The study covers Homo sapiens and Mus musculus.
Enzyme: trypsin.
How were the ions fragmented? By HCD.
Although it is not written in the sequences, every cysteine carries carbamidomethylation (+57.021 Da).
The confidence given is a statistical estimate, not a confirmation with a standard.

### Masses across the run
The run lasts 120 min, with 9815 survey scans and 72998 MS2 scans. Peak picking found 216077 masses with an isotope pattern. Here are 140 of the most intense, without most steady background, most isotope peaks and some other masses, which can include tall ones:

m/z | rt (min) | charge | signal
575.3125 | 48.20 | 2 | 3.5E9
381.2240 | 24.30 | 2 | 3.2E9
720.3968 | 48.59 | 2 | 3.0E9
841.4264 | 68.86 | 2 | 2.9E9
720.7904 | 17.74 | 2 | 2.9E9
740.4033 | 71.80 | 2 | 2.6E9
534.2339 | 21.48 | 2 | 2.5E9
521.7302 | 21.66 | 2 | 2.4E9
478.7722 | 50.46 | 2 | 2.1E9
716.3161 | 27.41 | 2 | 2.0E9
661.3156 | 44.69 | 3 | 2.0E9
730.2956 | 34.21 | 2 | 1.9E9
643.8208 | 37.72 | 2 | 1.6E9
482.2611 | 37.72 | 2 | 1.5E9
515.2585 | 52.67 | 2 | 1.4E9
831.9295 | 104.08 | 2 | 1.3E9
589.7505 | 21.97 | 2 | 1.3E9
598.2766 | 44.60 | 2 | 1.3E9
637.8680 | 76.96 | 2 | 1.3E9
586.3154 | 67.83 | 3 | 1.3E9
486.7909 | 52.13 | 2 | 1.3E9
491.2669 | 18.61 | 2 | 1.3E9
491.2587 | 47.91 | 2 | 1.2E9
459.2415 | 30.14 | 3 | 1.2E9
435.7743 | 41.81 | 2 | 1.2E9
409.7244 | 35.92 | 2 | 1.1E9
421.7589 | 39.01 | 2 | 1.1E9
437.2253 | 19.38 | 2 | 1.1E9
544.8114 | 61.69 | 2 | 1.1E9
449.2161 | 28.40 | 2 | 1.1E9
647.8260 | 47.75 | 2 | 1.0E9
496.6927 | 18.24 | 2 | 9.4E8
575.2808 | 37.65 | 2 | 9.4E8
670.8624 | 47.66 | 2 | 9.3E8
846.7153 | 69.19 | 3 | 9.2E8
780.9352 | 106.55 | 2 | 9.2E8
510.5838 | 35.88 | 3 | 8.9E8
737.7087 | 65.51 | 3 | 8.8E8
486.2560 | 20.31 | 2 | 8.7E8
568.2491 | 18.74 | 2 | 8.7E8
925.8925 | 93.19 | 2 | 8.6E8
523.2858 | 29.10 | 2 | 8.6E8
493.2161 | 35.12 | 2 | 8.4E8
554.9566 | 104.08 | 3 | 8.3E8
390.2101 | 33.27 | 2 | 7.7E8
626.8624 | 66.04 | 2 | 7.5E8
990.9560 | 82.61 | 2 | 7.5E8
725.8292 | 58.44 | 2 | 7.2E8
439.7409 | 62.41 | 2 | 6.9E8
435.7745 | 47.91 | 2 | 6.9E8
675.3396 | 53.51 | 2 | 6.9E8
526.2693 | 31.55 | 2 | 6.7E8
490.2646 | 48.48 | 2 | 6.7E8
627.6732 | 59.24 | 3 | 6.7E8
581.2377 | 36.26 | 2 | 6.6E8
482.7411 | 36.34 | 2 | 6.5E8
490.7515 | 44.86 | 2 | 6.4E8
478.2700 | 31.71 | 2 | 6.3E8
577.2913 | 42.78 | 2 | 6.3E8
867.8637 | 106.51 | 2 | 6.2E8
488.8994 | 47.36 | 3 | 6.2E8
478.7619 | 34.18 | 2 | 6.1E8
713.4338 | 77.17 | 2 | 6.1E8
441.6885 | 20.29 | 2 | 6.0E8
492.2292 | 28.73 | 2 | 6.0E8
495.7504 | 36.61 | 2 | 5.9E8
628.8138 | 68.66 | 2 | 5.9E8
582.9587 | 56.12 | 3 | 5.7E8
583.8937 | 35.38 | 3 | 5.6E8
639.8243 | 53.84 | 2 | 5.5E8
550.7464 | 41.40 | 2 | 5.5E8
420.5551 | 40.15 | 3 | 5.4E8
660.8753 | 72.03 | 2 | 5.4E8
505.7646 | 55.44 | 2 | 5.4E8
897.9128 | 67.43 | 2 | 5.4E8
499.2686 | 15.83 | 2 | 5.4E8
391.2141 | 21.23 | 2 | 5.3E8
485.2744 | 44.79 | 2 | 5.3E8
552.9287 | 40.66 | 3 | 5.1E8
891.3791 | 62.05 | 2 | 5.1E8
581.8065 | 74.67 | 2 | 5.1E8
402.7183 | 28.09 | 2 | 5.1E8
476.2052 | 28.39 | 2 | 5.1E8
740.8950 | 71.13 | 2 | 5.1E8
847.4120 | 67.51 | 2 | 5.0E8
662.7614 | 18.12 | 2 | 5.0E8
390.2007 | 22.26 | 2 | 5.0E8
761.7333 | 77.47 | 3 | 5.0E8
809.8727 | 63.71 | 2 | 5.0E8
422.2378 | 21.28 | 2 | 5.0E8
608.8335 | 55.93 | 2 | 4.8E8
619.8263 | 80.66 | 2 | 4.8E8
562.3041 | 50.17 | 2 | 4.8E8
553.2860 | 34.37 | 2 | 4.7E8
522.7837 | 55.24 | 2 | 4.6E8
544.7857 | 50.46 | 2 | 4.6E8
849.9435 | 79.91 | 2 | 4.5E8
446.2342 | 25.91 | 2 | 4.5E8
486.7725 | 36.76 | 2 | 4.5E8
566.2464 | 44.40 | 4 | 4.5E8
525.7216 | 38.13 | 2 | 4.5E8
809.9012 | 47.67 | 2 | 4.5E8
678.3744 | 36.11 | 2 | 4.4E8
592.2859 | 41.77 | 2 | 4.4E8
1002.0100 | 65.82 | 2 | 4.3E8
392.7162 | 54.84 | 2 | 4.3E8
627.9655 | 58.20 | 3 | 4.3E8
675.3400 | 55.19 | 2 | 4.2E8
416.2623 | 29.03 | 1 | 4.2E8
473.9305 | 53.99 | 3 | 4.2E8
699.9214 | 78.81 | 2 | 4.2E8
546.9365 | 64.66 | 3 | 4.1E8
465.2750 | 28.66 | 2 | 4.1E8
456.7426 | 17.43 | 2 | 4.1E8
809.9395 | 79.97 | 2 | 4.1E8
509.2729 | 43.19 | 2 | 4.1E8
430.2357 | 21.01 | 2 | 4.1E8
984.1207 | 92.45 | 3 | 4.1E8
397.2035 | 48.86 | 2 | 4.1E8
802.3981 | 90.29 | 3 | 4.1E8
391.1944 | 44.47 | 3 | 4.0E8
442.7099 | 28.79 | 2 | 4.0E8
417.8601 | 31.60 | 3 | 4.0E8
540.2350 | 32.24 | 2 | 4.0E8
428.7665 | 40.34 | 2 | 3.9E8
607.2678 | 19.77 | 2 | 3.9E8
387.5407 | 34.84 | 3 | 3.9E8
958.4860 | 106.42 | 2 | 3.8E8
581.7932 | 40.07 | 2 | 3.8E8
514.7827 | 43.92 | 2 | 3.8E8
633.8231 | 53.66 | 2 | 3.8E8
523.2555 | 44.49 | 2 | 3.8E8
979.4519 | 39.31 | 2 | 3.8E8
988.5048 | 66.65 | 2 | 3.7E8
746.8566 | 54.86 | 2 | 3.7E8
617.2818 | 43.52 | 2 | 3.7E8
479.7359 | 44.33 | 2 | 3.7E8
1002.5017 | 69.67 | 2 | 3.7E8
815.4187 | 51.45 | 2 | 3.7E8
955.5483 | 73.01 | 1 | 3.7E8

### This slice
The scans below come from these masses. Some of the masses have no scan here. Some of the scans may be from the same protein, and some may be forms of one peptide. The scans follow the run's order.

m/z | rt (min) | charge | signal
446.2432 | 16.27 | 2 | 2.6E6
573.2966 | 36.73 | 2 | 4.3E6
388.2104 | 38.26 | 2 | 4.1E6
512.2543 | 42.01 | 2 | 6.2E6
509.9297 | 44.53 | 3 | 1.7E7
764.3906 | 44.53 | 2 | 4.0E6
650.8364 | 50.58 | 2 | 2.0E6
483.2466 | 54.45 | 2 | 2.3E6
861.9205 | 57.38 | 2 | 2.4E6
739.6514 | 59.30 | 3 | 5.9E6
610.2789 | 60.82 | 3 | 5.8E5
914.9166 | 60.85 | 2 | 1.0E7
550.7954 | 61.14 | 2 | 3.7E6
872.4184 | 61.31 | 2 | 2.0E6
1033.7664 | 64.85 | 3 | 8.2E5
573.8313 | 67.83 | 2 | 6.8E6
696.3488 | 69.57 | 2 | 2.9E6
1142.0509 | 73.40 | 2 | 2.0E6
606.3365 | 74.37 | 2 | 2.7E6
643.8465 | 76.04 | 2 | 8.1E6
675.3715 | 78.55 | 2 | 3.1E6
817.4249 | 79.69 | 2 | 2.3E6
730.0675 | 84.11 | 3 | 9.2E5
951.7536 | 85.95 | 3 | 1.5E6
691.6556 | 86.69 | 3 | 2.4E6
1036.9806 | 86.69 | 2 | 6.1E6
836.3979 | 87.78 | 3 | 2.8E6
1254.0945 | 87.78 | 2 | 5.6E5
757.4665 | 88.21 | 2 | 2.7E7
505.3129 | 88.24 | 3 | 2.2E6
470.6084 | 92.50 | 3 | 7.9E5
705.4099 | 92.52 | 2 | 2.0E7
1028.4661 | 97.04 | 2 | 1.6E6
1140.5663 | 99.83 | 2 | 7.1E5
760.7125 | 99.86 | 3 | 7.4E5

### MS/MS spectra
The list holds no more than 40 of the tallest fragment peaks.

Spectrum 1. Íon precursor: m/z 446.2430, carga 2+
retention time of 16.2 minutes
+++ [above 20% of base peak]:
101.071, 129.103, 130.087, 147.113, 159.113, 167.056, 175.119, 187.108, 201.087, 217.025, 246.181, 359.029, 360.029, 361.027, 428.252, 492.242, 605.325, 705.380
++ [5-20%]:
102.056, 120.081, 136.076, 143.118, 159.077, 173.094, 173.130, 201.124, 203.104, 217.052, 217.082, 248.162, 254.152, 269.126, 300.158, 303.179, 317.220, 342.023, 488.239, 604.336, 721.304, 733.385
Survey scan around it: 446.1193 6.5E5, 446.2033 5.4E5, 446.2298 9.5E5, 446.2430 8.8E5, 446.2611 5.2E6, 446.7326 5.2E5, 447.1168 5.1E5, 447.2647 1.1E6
Annotation:
* 101.071 = immonium Q
* 102.056 = immonium E
* 129.103 = y1-H2O
* 130.087 = y1-NH3
* 147.113 = y1
* 159.113 = a2
* 187.108 = b2
* 248.162 = y2
* 428.252 = internal-VTVQ
* 488.239 = y4-NH3
* 604.336 = y5
* 705.380 = y6
Interpretation: SVTVQETK, 0.75
Source protein: Kininogen-1 (Kng1, O08677, Mus musculus), if the peptide is right

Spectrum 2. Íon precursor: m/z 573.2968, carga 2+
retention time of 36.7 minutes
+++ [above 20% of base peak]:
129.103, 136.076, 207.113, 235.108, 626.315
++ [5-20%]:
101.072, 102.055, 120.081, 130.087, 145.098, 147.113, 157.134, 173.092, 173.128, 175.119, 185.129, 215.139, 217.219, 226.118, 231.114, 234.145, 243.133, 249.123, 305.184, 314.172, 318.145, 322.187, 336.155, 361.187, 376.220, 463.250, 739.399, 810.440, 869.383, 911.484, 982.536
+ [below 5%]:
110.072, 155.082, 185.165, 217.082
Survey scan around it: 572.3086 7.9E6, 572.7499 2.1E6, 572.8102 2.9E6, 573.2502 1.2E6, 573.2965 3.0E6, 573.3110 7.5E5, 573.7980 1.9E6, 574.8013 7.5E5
Annotation:
* 129.103 = y1-H2O
* 130.087 = y1-NH3
* 136.076 = immonium Y
* 145.098 = internal-AT-CO
* 147.113 = y1
* 155.082 = internal-AT-H2O
* 157.134 = internal-AL-CO
* 173.092 = internal-AT
* 185.129 = internal-AL
* 207.113 = a2
* 234.145 = y2
* 235.108 = b2
* 305.184 = y3
* 318.145 = b3-H2O
* 336.155 = b3
* 376.220 = y4
* 463.250 = y5
* 626.315 = y6
* 739.399 = y7
* 810.440 = y8
* 911.484 = y9
Interpretation: YATALYSAASK, 0.99
Source protein: ATP synthase peripheral stalk subunit OSCP, mitochondrial (Atp5po, Q9DB20, Mus musculus)

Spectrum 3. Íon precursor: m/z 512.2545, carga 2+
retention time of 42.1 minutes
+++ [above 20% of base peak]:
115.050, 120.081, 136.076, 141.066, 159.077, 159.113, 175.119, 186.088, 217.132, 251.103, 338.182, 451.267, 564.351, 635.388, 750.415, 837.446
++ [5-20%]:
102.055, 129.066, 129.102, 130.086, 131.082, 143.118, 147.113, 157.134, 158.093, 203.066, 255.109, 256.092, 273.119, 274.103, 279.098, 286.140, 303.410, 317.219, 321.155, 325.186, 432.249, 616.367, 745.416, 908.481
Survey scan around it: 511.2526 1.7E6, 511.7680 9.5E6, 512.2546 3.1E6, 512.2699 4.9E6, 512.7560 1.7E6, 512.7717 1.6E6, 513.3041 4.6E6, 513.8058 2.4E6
Annotation:
* 102.055 = immonium E
* 129.102 = y1-H2O
* 130.086 = y1-NH3
* 136.076 = immonium Y
* 147.113 = y1
* 251.103 = a2
* 279.098 = b2
* 286.140 = internal-LN(deam)G
* 317.219 = y3
* 432.249 = y4
* 616.367 = y6
* 745.416 = y7
* 908.481 = y8
Interpretation: DYEALN(deam)GLK, 0.99
Source protein: Chitinase-like protein 3 (Chil3, O35744, Mus musculus) (or a close relative)

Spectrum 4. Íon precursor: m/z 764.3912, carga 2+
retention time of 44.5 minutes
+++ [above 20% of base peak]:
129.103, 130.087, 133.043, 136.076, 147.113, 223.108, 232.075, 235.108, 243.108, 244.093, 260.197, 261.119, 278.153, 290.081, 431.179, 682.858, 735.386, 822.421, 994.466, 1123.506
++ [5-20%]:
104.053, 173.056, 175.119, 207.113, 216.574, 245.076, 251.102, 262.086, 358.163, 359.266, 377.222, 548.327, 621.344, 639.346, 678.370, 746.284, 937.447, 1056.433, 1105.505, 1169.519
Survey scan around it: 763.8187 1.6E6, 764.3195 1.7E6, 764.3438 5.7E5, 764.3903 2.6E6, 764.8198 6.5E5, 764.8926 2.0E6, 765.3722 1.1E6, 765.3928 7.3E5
Annotation:
* 104.053 = immonium M
* 129.103 = y1-H2O
* 130.087 = y1-NH3
* 136.076 = immonium Y
* 147.113 = y1
* 223.108 = a2
* 251.102 = b2
* 260.197 = y2
* 359.266 = y3
* 639.346 = y11^2+
* 682.858 = y12^2+
* 1056.433 = b9
* 1169.519 = b10
Interpretation: YSSNTDKEMLVLK, 0.99
Source protein: Neutral ceramidase (Asah2, Q9JHE3, Mus musculus)

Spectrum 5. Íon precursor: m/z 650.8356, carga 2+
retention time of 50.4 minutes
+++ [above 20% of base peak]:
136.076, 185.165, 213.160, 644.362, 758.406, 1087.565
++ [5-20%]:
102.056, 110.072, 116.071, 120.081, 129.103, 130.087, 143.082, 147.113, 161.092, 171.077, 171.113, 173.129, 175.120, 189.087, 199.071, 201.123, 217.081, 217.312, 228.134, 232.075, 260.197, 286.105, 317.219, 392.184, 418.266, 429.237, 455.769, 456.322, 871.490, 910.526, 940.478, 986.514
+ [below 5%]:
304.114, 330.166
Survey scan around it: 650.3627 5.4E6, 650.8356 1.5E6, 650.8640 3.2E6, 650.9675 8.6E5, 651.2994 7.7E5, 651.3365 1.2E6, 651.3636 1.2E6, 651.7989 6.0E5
Annotation:
* 102.056 = immonium E
* 129.103 = y1-H2O
* 130.087 = y1-NH3
* 147.113 = y1
* 161.092 = a2
* 171.077 = b2-H2O
* 189.087 = b2
* 260.197 = y2
* 286.105 = b3-H2O
* 304.114 = b3
* 455.769 = y8^2+
* 456.322 = y4
* 910.526 = y8
Interpretation: STDSPDLEPVLK, 0.99
Source protein: Kininogen-1 (Kng1, O08677, Mus musculus)

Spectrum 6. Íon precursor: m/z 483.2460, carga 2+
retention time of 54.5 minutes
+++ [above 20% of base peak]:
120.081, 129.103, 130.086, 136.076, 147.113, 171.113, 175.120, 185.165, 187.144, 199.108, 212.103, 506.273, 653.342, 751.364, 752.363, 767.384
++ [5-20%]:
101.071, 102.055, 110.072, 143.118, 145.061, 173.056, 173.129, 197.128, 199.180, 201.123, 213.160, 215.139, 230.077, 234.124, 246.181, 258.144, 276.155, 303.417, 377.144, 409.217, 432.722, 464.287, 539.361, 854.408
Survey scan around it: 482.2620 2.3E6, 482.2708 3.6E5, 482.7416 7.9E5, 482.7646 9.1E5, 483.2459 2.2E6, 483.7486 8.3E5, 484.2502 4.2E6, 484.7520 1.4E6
Annotation:
* 120.081 = immonium F
* 171.113 = a2
* 175.120 = y1
* 199.108 = b2
* 409.217 = y3
* 432.722 = y7^2+
* 506.273 = y4
* 653.342 = y5
* 767.384 = y6
Interpretation: TPNFPSFR, 0.99
Source protein: Neutral ceramidase (Asah2, Q9JHE3, Mus musculus)

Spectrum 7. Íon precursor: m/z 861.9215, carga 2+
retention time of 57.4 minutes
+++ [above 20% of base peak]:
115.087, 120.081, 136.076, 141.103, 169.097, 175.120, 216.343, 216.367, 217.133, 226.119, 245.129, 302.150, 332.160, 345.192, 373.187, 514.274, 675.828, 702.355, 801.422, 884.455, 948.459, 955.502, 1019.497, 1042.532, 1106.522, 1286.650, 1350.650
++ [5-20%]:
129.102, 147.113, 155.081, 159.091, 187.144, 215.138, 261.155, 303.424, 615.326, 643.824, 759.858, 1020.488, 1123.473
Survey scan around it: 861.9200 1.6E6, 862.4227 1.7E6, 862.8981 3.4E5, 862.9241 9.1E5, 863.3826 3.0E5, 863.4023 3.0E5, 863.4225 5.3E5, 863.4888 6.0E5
Annotation: -
Interpretation: unknown

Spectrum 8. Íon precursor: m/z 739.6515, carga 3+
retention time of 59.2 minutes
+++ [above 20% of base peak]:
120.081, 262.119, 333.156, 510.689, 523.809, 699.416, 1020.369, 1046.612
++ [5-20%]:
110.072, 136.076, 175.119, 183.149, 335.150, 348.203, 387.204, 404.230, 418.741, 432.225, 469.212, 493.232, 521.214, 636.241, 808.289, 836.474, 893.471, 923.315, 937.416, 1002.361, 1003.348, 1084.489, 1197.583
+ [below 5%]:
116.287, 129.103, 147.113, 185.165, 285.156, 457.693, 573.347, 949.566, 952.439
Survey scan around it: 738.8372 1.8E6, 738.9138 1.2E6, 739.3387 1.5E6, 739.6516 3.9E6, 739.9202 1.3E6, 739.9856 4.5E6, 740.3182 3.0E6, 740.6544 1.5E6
Annotation:
* 110.072 = immonium H
* 120.081 = immonium F
* 175.119 = y1
* 335.150 = y2
* 457.693 = b8^2+
* 510.689 = y9^2+
* 521.214 = y4
* 636.241 = y5
* 808.289 = y7
* 923.315 = y8
* 1002.361 = y9-H2O
* 1003.348 = y9-NH3
* 1020.369 = y9
* 1084.489 = b10
* 1197.583 = b11
Interpretation: FPSLHGDCVALPN(deam)GDDGECR, 0.90
Source protein: Kininogen-1 (Kng1, O08677, Mus musculus)

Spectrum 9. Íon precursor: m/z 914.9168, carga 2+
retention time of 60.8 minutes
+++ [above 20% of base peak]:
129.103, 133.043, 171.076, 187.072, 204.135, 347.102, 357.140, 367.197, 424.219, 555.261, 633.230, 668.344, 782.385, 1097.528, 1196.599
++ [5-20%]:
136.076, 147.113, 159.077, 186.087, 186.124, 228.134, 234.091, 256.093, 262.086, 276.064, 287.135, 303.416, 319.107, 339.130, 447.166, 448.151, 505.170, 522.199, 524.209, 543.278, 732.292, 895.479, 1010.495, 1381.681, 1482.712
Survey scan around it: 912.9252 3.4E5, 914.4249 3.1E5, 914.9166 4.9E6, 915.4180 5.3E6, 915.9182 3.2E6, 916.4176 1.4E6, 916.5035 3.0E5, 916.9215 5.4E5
Annotation:
* 129.103 = y1-H2O
* 133.043 = immonium C(cam)
* 136.076 = immonium Y
* 147.113 = y1
* 159.077 = a2
* 186.087 = internal-GQ
* 186.124 = y2-H2O
* 187.072 = b2
* 204.135 = y2
* 228.134 = internal-QV
* 234.091 = internal-CT-CO
* 262.086 = internal-CT
* 276.064 = internal-DC
* 287.135 = internal-TGQ
* 319.107 = a3
* 347.102 = b3
* 367.197 = y3
* 424.219 = y4
* 447.166 = internal-CTGQ
* 448.151 = b4
* 505.170 = b5
* 555.261 = y5
* 633.230 = b6
* 668.344 = y6
* 732.292 = b7
* 782.385 = y7
* 895.479 = y8
* 1010.495 = y9
* 1097.528 = y10
* 1196.599 = y11
* 1381.681 = y13
* 1482.712 = y14
Interpretation: ADCTGQVSDINLMGYGK, 0.99
Source protein: Neutral ceramidase (Asah2, Q9JHE3, Mus musculus)

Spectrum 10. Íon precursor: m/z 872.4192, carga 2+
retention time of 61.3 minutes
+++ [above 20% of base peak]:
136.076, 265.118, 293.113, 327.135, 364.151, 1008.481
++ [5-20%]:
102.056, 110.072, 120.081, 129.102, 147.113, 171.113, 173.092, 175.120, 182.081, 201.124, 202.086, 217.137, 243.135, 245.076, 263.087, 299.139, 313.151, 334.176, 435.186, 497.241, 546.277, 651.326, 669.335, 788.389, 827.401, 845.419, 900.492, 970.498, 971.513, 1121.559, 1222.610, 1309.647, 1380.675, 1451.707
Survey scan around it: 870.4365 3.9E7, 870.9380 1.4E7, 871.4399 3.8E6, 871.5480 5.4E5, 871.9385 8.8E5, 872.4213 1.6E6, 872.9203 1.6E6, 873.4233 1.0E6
Annotation:
* 102.056 = immonium E
* 110.072 = immonium H
* 136.076 = immonium Y
* 182.081 = y1
* 201.124 = internal-LS
* 265.118 = a2
* 293.113 = b2
* 334.176 = internal-IYG
* 364.151 = b3
* 435.186 = b4
* 788.389 = y7
* 827.401 = y8-H2O
* 845.419 = y8
* 1008.481 = y9
* 1121.559 = y10
* 1222.610 = y11
* 1309.647 = y12
* 1380.675 = y13
* 1451.707 = y14
Interpretation: YEAASTIYGPHTLSAY, 0.75; alternatively YEAASTLYGPHTLSAY, 0.20
The I/L forms fit the peaks equally well.
Source protein: Neutral ceramidase (Asah2, Q9JHE3, Mus musculus)

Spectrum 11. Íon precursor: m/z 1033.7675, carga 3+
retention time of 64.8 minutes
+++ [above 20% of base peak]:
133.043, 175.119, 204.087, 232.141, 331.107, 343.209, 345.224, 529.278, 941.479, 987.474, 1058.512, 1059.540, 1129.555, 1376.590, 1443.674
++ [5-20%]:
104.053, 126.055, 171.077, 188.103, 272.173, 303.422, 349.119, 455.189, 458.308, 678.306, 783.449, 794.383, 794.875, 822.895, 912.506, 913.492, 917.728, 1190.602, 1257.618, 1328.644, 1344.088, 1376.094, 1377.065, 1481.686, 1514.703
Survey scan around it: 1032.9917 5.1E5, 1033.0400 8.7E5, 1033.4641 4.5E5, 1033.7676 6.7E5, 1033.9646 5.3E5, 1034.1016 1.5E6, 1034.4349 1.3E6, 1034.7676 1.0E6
Annotation:
* 104.053 = immonium M
* 133.043 = immonium C(cam)
* 171.077 = b2-H2O
* 175.119 = y1
* 232.141 = y2
* 331.107 = b3-H2O
* 345.224 = y3
* 349.119 = b3
* 455.189 = internal-ESTH
* 458.308 = y4
* 783.449 = y7
* 794.383 = y14^2+
* 822.895 = y15^2+
* 917.728 = y26^3+
* 1190.602 = y10
* 1344.088 = y26-CH4SO^2+
* 1376.094 = y26^2+
* 1376.590 = y26^2+ iso1
Interpretation: STCPN(deam)GGPSM(ox)CMASGPGQDMFESTHIIGR, 0.85
Source protein: Neutral ceramidase (Asah2, Q9JHE3, Mus musculus)

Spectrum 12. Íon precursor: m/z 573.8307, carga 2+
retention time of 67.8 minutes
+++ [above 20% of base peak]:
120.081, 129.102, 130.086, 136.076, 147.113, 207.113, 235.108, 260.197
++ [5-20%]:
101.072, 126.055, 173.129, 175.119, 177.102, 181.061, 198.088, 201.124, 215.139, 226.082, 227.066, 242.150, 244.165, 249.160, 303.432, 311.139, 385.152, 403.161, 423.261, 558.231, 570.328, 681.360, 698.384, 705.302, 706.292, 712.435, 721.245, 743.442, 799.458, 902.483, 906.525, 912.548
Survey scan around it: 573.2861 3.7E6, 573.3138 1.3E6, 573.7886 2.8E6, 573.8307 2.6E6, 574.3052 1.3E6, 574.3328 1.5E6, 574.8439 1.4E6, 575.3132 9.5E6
Annotation:
* 101.072 = immonium Q
* 120.081 = immonium F
* 129.102 = y1-H2O
* 130.086 = y1-NH3
* 147.113 = y1
* 173.129 = internal-LS-CO
* 201.124 = internal-LS
* 207.113 = a2
* 235.108 = b2
* 242.150 = internal-QI
* 260.197 = y2
* 712.435 = y6
* 799.458 = y7
* 912.548 = y8
Interpretation: SFLSPNQILK, 0.85
Source protein: ATP synthase peripheral stalk subunit OSCP, mitochondrial (Atp5po, Q9DB20, Mus musculus)

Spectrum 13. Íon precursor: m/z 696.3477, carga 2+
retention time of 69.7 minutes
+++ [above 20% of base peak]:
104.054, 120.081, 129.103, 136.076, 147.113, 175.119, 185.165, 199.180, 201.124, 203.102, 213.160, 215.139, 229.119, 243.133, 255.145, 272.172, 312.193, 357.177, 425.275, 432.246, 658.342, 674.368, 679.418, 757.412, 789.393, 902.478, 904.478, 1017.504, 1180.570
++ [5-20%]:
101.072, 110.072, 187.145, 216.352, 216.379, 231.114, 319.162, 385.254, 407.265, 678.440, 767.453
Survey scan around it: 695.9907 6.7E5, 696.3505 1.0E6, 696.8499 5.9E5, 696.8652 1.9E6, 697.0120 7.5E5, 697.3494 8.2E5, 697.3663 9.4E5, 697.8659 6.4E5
Annotation:
* 104.054 = immonium M
* 120.081 = immonium F
* 129.103 = y1-H2O
* 147.113 = y1
* 215.139 = a2
* 243.133 = b2
* 319.162 = y3
* 357.177 = b3
* 432.246 = y4
* 658.342 = y6
* 757.412 = y7
* 904.478 = y8
* 1017.504 = y9-H2O
Interpretation: LENMFVPEIGDK, 0.99
Source protein: Odorant-binding protein 2a (Obp2a, Q8K1H9, Mus musculus)

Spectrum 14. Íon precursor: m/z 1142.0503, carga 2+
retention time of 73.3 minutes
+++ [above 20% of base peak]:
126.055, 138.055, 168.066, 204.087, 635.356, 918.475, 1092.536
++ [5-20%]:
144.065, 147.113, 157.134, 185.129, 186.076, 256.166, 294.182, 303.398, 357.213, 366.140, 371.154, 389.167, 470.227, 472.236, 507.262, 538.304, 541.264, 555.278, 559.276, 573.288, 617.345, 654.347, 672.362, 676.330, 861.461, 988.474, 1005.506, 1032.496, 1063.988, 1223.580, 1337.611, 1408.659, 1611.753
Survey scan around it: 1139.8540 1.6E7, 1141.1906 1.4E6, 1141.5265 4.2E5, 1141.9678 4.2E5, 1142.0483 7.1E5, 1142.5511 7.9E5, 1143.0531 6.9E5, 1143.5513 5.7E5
Annotation:
* 147.113 = y1
* 157.134 = a2
* 185.129 = b2
* 256.166 = b3
* 294.182 = y2
* 357.213 = b4
* 389.167 = internal-AN(hexnac)
* 472.236 = b5
* 538.304 = y4
* 555.278 = b6-H2O
* 573.288 = b6
* 635.356 = y5
* 654.347 = b7-H2O
* 672.362 = b7
* 861.461 = y7
* 918.475 = y8
* 988.474 = y9-NH3
* 1005.506 = y9
* 1092.536 = y10
* 1223.580 = y11
* 1611.753 = y13
Interpretation: AIATDTVAN(hexnac)MSSGPEPPFFK, 0.75
Source protein: Neutral ceramidase (Asah2, Q9JHE3, Mus musculus), if the peptide is right

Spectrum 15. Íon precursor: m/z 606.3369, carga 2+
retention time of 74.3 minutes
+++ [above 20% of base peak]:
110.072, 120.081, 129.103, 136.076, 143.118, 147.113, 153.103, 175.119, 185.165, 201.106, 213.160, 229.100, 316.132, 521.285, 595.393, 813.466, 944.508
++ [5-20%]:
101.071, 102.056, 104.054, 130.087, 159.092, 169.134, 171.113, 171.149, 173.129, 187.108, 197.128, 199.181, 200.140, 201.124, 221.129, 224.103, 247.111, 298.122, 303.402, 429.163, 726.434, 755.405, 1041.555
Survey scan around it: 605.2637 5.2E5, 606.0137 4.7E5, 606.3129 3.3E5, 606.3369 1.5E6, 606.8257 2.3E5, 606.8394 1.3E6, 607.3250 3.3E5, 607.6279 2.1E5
Annotation: -
Interpretation: unassigned

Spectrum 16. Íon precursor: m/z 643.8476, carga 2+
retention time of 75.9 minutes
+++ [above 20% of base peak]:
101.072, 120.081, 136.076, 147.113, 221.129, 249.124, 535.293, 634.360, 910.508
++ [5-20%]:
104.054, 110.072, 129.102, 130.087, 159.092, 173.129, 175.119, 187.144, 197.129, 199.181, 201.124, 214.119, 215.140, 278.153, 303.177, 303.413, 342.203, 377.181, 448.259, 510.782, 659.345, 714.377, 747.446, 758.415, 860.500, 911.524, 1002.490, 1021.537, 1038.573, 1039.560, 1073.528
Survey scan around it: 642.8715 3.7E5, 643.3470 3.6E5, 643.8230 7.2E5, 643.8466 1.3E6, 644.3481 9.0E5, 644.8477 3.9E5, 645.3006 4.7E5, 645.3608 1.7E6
Annotation:
* 101.072 = immonium Q
* 104.054 = immonium M
* 120.081 = immonium F
* 129.102 = y1-H2O
* 130.087 = y1-NH3
* 136.076 = immonium Y
* 147.113 = y1
* 221.129 = a2
* 249.124 = b2
* 278.153 = y2
* 377.181 = b3
* 448.259 = y4
* 510.782 = y9-H2O^2+
* 535.293 = y5
* 634.360 = y6
* 747.446 = y7
* 910.508 = y8
* 1021.537 = y9-NH3
* 1038.573 = y9
Interpretation: TFQYIVSGIMK, 0.99
Source protein: Neutral ceramidase (Asah2, Q9JHE3, Mus musculus)

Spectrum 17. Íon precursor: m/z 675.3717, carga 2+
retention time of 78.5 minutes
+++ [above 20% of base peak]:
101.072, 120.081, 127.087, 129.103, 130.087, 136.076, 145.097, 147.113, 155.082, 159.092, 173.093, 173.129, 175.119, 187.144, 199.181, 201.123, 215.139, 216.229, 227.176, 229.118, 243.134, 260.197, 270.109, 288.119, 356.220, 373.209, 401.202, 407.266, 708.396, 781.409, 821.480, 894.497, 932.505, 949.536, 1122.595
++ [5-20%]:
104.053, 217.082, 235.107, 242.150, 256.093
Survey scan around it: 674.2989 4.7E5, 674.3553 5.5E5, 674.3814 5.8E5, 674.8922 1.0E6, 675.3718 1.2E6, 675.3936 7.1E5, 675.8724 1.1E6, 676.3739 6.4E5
Annotation:
* 101.072 = immonium Q
* 120.081 = immonium F
* 129.103 = y1-H2O
* 130.087 = y1-NH3
* 145.097 = a2
* 147.113 = y1
* 155.082 = b2-H2O
* 173.093 = b2
* 173.129 = internal-LS-CO
* 201.123 = internal-LS
* 217.082 = internal-TD
* 229.118 = internal-DL
* 242.150 = internal-LQ
* 260.197 = y2
* 270.109 = b3-H2O
* 288.119 = b3
* 373.209 = a4
* 401.202 = b4
* 407.266 = y3
* 708.396 = y6
* 821.480 = y7
* 932.505 = y8-NH3
* 949.536 = y8
Interpretation: ATDLQLSDVFLK, 0.99
Source protein: Complement component C6 (C6, E9Q6D8, Mus musculus)

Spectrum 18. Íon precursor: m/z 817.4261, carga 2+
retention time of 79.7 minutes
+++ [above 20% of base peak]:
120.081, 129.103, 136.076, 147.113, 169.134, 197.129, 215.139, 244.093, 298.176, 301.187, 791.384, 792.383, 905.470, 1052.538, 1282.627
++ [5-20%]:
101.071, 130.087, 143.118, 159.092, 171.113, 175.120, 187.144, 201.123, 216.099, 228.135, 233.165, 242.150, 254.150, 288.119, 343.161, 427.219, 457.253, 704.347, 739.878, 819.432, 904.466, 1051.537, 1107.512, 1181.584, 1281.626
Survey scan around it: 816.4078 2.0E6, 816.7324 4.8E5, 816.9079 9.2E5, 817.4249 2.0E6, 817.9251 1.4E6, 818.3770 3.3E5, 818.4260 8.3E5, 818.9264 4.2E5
Annotation: -
Interpretation: no confident match

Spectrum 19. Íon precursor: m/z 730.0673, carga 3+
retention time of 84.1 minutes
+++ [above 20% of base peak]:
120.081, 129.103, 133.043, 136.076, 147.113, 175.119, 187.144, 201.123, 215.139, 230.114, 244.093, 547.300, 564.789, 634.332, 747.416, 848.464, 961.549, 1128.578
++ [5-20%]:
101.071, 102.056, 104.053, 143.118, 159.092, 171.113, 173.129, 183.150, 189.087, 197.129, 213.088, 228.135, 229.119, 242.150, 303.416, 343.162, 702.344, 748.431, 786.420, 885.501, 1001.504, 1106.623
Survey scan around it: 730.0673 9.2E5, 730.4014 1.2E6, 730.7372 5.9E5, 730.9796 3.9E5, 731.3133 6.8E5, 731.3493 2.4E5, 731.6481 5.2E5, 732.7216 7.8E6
Annotation:
* 101.071 = immonium Q
* 120.081 = immonium F
* 133.043 = immonium C(cam)
* 173.129 = internal-IS-CO
* 175.119 = y1
* 187.144 = internal-LT-CO
* 189.087 = b2
* 197.129 = internal-PV
* 201.123 = internal-IS
* 215.139 = internal-LT
* 228.135 = internal-VQ
* 244.093 = internal-QD
* 343.162 = internal-VQD
* 547.300 = y4
* 564.789 = b10^2+
* 634.332 = y5
* 747.416 = y6
* 786.420 = b7
* 848.464 = y7
* 961.549 = y8
* 1128.578 = b10
Interpretation: TSCLKPVVQDVLTISPFQR, 0.99
Source protein: Complement component C6 (C6, E9Q6D8, Mus musculus)

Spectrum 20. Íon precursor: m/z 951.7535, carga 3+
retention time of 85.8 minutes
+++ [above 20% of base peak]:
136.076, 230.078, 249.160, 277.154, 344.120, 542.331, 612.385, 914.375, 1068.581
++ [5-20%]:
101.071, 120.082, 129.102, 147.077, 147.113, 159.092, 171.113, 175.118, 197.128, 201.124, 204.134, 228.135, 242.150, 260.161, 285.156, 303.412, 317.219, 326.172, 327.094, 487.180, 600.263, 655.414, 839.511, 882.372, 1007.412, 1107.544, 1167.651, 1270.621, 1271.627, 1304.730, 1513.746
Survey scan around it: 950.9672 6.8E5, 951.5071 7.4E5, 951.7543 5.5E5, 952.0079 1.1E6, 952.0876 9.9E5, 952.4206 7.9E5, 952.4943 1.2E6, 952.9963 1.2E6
Annotation:
* 101.071 = immonium Q
* 120.082 = immonium F
* 159.092 = immonium W
* 175.118 = y1
* 228.135 = internal-LGG
* 230.078 = b2
* 285.156 = internal-NLG
* 326.172 = internal-PLD
* 327.094 = b3-NH3
* 344.120 = b3
* 600.263 = y4
* 882.372 = y15-CH4SO^2+
* 914.375 = y15^2+
* 1007.412 = y16^2+
Interpretation: DNNLGGAVVWPLDM(ox)DDFSGSFCHQR, 0.90
Source protein: Chitinase-like protein 3 (Chil3, O35744, Mus musculus)
Likely interfering peptide: LYIDETVNDNIPLNLR (2+, m/z 951.51): b2 277.154, y5 612.385, y7 839.511, y9 1068.581, y10 1167.651

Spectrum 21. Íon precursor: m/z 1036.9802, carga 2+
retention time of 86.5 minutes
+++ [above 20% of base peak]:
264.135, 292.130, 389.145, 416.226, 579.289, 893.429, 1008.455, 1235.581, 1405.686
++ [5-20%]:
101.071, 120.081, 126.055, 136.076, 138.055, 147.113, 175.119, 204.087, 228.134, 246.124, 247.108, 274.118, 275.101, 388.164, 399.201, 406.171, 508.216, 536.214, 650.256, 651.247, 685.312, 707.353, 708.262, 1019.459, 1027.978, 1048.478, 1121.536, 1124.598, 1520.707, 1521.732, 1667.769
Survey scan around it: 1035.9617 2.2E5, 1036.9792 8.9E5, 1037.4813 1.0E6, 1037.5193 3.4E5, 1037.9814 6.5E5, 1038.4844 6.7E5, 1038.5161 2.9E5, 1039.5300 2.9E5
Annotation:
* 101.071 = a1
* 120.081 = immonium F
* 136.076 = immonium Y
* 175.119 = y1
* 228.134 = internal-LN
* 264.135 = a2
* 274.118 = b2-H2O
* 275.101 = b2-NH3
* 292.130 = b2
* 388.164 = b3-H2O
* 389.145 = b3-NH3
* 399.201 = y4-NH3
* 406.171 = b3
* 416.226 = y4
* 536.214 = b4-NH3
* 579.289 = y5
* 650.256 = b5-H2O
* 651.247 = b5-NH3
* 707.353 = y6
* 708.262 = b6-NH3
* 893.429 = y7
* 1008.455 = y8
* 1027.978 = p-H2O^2+
* 1048.478 = b9-NH3
* 1121.536 = y9
* 1235.581 = y10
* 1405.686 = y12
* 1520.707 = y13
* 1667.769 = y14
Interpretation: QYNFDGLNLDWQYPGSR, 0.99
Source protein: Chitinase-like protein 3 (Chil3, O35744, Mus musculus) (or a close relative)

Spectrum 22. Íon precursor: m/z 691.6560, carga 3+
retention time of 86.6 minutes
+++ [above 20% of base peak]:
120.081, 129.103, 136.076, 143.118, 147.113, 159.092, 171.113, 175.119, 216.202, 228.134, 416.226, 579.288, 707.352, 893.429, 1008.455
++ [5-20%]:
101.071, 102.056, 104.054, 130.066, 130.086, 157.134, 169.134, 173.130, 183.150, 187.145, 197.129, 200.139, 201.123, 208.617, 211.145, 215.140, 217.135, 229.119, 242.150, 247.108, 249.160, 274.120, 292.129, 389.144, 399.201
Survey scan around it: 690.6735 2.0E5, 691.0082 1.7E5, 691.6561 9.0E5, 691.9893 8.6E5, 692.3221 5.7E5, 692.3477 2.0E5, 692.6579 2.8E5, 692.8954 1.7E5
The same neutral mass as scan 21, at another charge and at about the same time. Recurring here: that scan's b2, y1, y4, y5, y6, y7 and y8.
Annotation:
* 101.071 = a1
* 120.081 = immonium F
* 136.076 = immonium Y
* 143.118 = internal-GL-CO
* 159.092 = immonium W
* 171.113 = internal-GL
* 175.119 = y1
* 200.139 = internal-LN-CO
* 201.123 = internal-LD-CO
* 208.617 = y4^2+
* 228.134 = internal-LN
* 229.119 = internal-LD
* 274.120 = b2-H2O
* 292.129 = b2
* 389.144 = b3-NH3
* 399.201 = y4-NH3
* 416.226 = y4
* 579.288 = y5
* 707.352 = y6
* 893.429 = y7
* 1008.455 = y8
Interpretation: QYNFDGLNLDWQYPGSR, 0.90
Source protein: Chitinase-like protein 3 (Chil3, O35744, Mus musculus) (or a close relative)

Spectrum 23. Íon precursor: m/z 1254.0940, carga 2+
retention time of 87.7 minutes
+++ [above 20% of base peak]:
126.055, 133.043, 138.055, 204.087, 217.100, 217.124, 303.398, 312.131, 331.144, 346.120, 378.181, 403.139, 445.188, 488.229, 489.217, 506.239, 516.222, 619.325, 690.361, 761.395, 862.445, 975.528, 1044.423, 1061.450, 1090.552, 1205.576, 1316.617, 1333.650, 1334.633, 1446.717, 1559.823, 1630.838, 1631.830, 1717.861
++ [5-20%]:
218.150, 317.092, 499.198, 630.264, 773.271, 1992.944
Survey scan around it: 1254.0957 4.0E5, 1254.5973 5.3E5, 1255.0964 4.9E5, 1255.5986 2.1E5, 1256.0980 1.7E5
Annotation:
* 133.043 = immonium C(cam)
* 218.150 = y2
* 331.144 = internal-CGI
* 346.120 = b3
* 378.181 = y3
* 403.139 = b4
* 445.188 = internal-CGIN
* 488.229 = y4-H2O
* 489.217 = y4-NH3
* 499.198 = b5-NH3
* 506.239 = y4
* 516.222 = b5
* 619.325 = y5
* 630.264 = b6
* 690.361 = y6
* 761.395 = y7
* 773.271 = b7-NH3
* 862.445 = y8
* 975.528 = y9
* 1044.423 = b10-NH3
* 1061.450 = b10
* 1090.552 = y10
* 1205.576 = y11
* 1316.617 = y12-NH3
* 1333.650 = y12
* 1446.717 = y13
* 1559.823 = y14
* 1630.838 = y15
* 1631.830 = y15 iso1
* 1717.861 = y16
Interpretation: NACGINCSALLQDDITAAIQCAK, 0.99
Source protein: Lysozyme C-2 (Lyz2, P08905, Mus musculus) (or a close relative)

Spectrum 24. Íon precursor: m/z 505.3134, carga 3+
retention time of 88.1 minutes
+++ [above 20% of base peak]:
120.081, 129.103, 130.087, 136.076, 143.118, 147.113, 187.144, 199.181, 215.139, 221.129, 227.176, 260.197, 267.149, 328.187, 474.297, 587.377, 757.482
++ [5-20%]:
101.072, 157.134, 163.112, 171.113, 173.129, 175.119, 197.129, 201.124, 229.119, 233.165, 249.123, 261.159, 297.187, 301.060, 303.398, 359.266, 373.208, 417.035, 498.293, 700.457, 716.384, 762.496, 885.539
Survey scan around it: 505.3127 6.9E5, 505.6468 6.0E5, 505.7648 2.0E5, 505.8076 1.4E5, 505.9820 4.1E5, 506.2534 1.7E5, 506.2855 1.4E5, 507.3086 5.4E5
Annotation:
* 129.103 = y1-H2O
* 130.087 = y1-NH3
* 143.118 = internal-GI-CO
* 147.113 = y1
* 171.113 = internal-GI
* 187.144 = internal-LT-CO
* 197.129 = internal-LT-H2O
* 199.181 = a2
* 201.124 = internal-ID-CO
* 215.139 = internal-LT
* 227.176 = b2
* 229.119 = internal-ID
* 260.197 = y2
* 328.187 = internal-IDV
* 359.266 = y3
* 474.297 = y4
* 587.377 = y5
* 700.457 = y6
* 757.482 = y7
* 885.539 = y9
Interpretation: LLLTSTGAGIIDVIK, 0.99
Source protein: Chitinase-like protein 3 (Chil3, O35744, Mus musculus)

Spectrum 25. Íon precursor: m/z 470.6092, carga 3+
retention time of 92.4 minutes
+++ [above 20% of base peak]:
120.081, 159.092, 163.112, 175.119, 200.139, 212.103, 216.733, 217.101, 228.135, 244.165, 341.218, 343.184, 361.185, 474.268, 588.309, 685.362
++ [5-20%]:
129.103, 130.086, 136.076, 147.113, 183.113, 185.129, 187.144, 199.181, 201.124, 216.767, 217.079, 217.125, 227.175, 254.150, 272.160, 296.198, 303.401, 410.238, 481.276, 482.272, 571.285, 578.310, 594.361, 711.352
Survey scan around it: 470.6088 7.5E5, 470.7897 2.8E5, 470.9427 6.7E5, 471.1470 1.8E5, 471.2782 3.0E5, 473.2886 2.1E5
Annotation:
* 175.119 = y1
* 183.113 = internal-SL-H2O
* 185.129 = internal-IA
* 199.181 = internal-LI-CO
* 200.139 = a2
* 201.124 = internal-SL
* 212.103 = internal-PN
* 227.175 = internal-LI
* 228.135 = b2
* 254.150 = internal-IAS-H2O
* 272.160 = internal-IAS
* 341.218 = b3
* 343.184 = y6^2+
* 361.185 = y3
* 474.268 = y4
* 481.276 = b5-H2O
* 571.285 = y5-NH3
* 588.309 = y5
* 594.361 = b6-H2O
* 685.362 = y6
Interpretation: NLIASLIPNIADR, 0.99
Source protein: Neutral ceramidase (Asah2, Q9JHE3, Mus musculus)

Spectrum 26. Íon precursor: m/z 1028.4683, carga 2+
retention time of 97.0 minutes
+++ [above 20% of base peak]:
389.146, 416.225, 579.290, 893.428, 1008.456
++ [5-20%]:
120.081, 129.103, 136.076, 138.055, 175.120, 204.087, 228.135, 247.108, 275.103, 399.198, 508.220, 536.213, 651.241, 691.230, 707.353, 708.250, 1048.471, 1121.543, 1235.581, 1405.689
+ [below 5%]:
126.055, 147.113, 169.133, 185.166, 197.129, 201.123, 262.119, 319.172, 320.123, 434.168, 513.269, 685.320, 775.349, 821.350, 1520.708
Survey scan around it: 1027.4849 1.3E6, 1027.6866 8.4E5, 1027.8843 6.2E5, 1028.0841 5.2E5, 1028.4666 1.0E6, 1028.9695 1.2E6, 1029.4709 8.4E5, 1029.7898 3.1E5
Relative to scan 21, the neutral mass is about 17.02 Da lighter. Recurring here: scan 21's y5, y6, y7, y8, y9, y10, y12 and y13. Moved by the same mass: scan 21's b2 to 275.103, b3 to 389.146.
Annotation:
* 120.081 = immonium F
* 136.076 = immonium Y
* 175.120 = y1
* 228.135 = internal-LN
* 247.108 = a2
* 262.119 = internal-NF
* 275.103 = b2
* 319.172 = y3
* 320.123 = internal-FDG
* 389.146 = b3
* 399.198 = y4-NH3
* 416.225 = y4
* 434.168 = internal-NFDG
* 508.220 = a4
* 536.213 = b4
* 579.290 = y5
* 651.241 = b5
* 691.230 = b6-NH3
* 707.353 = y6
* 821.350 = b7
* 893.428 = y7
* 1008.456 = y8
* 1048.471 = b9
* 1121.543 = y9
* 1235.581 = y10
* 1405.689 = y12
* 1520.708 = y13
Interpretation: (pyro)-QYNFDGLNLDWQYPGSR, 0.99
Source protein: Chitinase-like protein 3 (Chil3, O35744, Mus musculus) (or a close relative)

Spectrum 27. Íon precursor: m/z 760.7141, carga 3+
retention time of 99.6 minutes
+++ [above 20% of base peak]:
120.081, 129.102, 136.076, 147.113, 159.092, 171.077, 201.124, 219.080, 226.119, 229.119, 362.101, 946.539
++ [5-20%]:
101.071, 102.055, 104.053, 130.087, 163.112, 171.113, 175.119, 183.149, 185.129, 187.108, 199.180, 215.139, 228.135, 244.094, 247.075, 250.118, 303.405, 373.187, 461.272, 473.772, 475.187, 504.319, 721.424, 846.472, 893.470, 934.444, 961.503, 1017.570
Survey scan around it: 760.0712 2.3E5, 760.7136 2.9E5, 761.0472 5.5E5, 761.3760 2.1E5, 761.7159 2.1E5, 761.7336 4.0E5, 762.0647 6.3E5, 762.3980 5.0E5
Annotation:
* 101.071 = immonium Q
* 102.055 = immonium E
* 104.053 = immonium M
* 120.081 = immonium F
* 129.102 = y1-H2O
* 130.087 = y1-NH3
* 147.113 = y1
* 187.108 = internal-SV
* 201.124 = internal-LS
* 219.080 = a2
* 226.119 = internal-PQ
* 228.135 = internal-VQ
* 229.119 = internal-DL
* 244.094 = internal-NE
* 247.075 = b2
* 362.101 = b3
* 373.187 = internal-PQF
* 461.272 = y4
* 473.772 = y8^2+
* 475.187 = b4
* 721.424 = y6
* 946.539 = y8
* 1017.570 = y9
Interpretation: DMDLIDVNEAFAPQFLSVQK, 0.90
Source protein: 3-ketoacyl-CoA thiolase, mitochondrial (Acaa2, Q8BWT1, Mus musculus)

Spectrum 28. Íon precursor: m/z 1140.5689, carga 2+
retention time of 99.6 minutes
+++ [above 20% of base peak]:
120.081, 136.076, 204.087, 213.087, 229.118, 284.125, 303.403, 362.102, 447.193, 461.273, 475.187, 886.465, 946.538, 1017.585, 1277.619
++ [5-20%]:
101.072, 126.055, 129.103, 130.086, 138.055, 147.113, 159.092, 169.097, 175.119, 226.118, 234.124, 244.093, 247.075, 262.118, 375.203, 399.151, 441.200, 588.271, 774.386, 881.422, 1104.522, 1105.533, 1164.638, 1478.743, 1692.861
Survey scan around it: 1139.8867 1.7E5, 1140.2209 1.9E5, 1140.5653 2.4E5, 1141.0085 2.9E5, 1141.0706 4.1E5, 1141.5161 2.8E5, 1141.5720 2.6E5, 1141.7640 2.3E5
The same neutral mass as scan 27, in a different charge state and at about the same time. The peaks in common include scan 27's b2, b3, b4, y1, y4 and y8.
Annotation:
* 101.072 = immonium Q
* 120.081 = immonium F
* 129.103 = y1-H2O
* 130.086 = y1-NH3
* 147.113 = y1
* 169.097 = internal-AP
* 226.118 = internal-PQ
* 229.118 = internal-DL
* 244.093 = internal-NE
* 247.075 = b2
* 362.102 = b3
* 447.193 = a4
* 461.273 = y4
* 475.187 = b4
* 588.271 = b5
* 946.538 = y8
* 1164.638 = y10
* 1692.861 = y15
Interpretation: DMDLIDVNEAFAPQFLSVQK, 0.99
Source protein: 3-ketoacyl-CoA thiolase, mitochondrial (Acaa2, Q8BWT1, Mus musculus)

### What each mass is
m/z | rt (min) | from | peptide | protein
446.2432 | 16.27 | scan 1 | SVTVQETK (uncertain) | Kng1, if the peptide is right
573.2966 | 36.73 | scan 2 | YATALYSAASK | Atp5po
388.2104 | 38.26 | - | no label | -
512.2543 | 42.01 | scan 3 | DYEALN(deam)GLK | Chil3 (or a close relative)
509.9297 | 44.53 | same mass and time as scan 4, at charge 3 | YSSNTDKEMLVLK | Asah2
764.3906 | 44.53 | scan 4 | YSSNTDKEMLVLK | Asah2
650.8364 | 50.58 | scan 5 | STDSPDLEPVLK | Kng1
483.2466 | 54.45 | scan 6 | TPNFPSFR | Asah2
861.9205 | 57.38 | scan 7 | no label | -
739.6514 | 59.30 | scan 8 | FPSLHGDCVALPN(deam)GDDGECR | Kng1
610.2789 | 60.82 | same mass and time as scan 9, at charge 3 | ADCTGQVSDINLMGYGK | Asah2
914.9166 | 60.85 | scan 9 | ADCTGQVSDINLMGYGK | Asah2
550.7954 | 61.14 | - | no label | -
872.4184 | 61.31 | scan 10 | YEAASTIYGPHTLSAY (I or L uncertain) | Asah2
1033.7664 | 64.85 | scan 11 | STCPN(deam)GGPSM(ox)CMASGPGQDMFESTHIIGR | Asah2
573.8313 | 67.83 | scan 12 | SFLSPNQILK | Atp5po
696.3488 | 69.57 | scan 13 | LENMFVPEIGDK | Obp2a
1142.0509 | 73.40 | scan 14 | AIATDTVAN(hexnac)MSSGPEPPFFK (uncertain) | Asah2, if the peptide is right
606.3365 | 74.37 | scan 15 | no label | -
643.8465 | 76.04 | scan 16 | TFQYIVSGIMK | Asah2
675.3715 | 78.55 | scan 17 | ATDLQLSDVFLK | C6
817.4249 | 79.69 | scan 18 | no label | -
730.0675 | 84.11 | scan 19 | TSCLKPVVQDVLTISPFQR | C6
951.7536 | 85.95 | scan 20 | DNNLGGAVVWPLDM(ox)DDFSGSFCHQR | Chil3
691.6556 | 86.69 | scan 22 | QYNFDGLNLDWQYPGSR | Chil3 (or a close relative)
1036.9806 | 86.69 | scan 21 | QYNFDGLNLDWQYPGSR | Chil3 (or a close relative)
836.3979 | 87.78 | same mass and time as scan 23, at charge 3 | NACGINCSALLQDDITAAIQCAK | Lyz2 (or a close relative)
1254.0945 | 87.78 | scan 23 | NACGINCSALLQDDITAAIQCAK | Lyz2 (or a close relative)
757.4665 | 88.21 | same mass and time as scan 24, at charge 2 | LLLTSTGAGIIDVIK | Chil3
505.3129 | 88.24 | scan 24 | LLLTSTGAGIIDVIK | Chil3
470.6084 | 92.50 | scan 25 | NLIASLIPNIADR | Asah2
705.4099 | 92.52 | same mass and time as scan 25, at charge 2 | NLIASLIPNIADR | Asah2
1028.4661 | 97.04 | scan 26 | (pyro)-QYNFDGLNLDWQYPGSR | Chil3 (or a close relative)
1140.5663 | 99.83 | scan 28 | DMDLIDVNEAFAPQFLSVQK | Acaa2
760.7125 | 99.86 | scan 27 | DMDLIDVNEAFAPQFLSVQK | Acaa2

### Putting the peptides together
- Scans 2 and 12: 2 peptides of ATP synthase peripheral stalk subunit OSCP, mitochondrial (Atp5po, Q9DB20, Mus musculus). These scans cover residues 41-51 and 163-172 of its 213 residues.
- Scans 3, 20, 21, 22, 24 and 26: 4 peptides of Chitinase-like protein 3 (Chil3, O35744, Mus musculus). These scans cover residues 76-84, 129-145, 178-192 and 351-375 of its 398 residues. 2 of the peptides could also come from a close relative.
- Scans 4, 6, 9, 10, 11, 16 and 25: 7 peptides of Neutral ceramidase (Asah2, Q9JHE3, Mus musculus). These scans cover residues 66-73, 85-101, 195-205, 249-261, 350-378, 567-582 and 612-624 of its 756 residues. Scan 14 may belong here too.
- Scans 5 and 8: 2 peptides of Kininogen-1 (Kng1, O08677, Mus musculus). These scans cover residues 149-160 and 210-229 of its 661 residues. Scan 1 may belong here too.
- Scans 17 and 19: 2 peptides of Complement component C6 (C6, E9Q6D8, Mus musculus). These scans cover residues 329-340 and 702-720 of its 934 residues.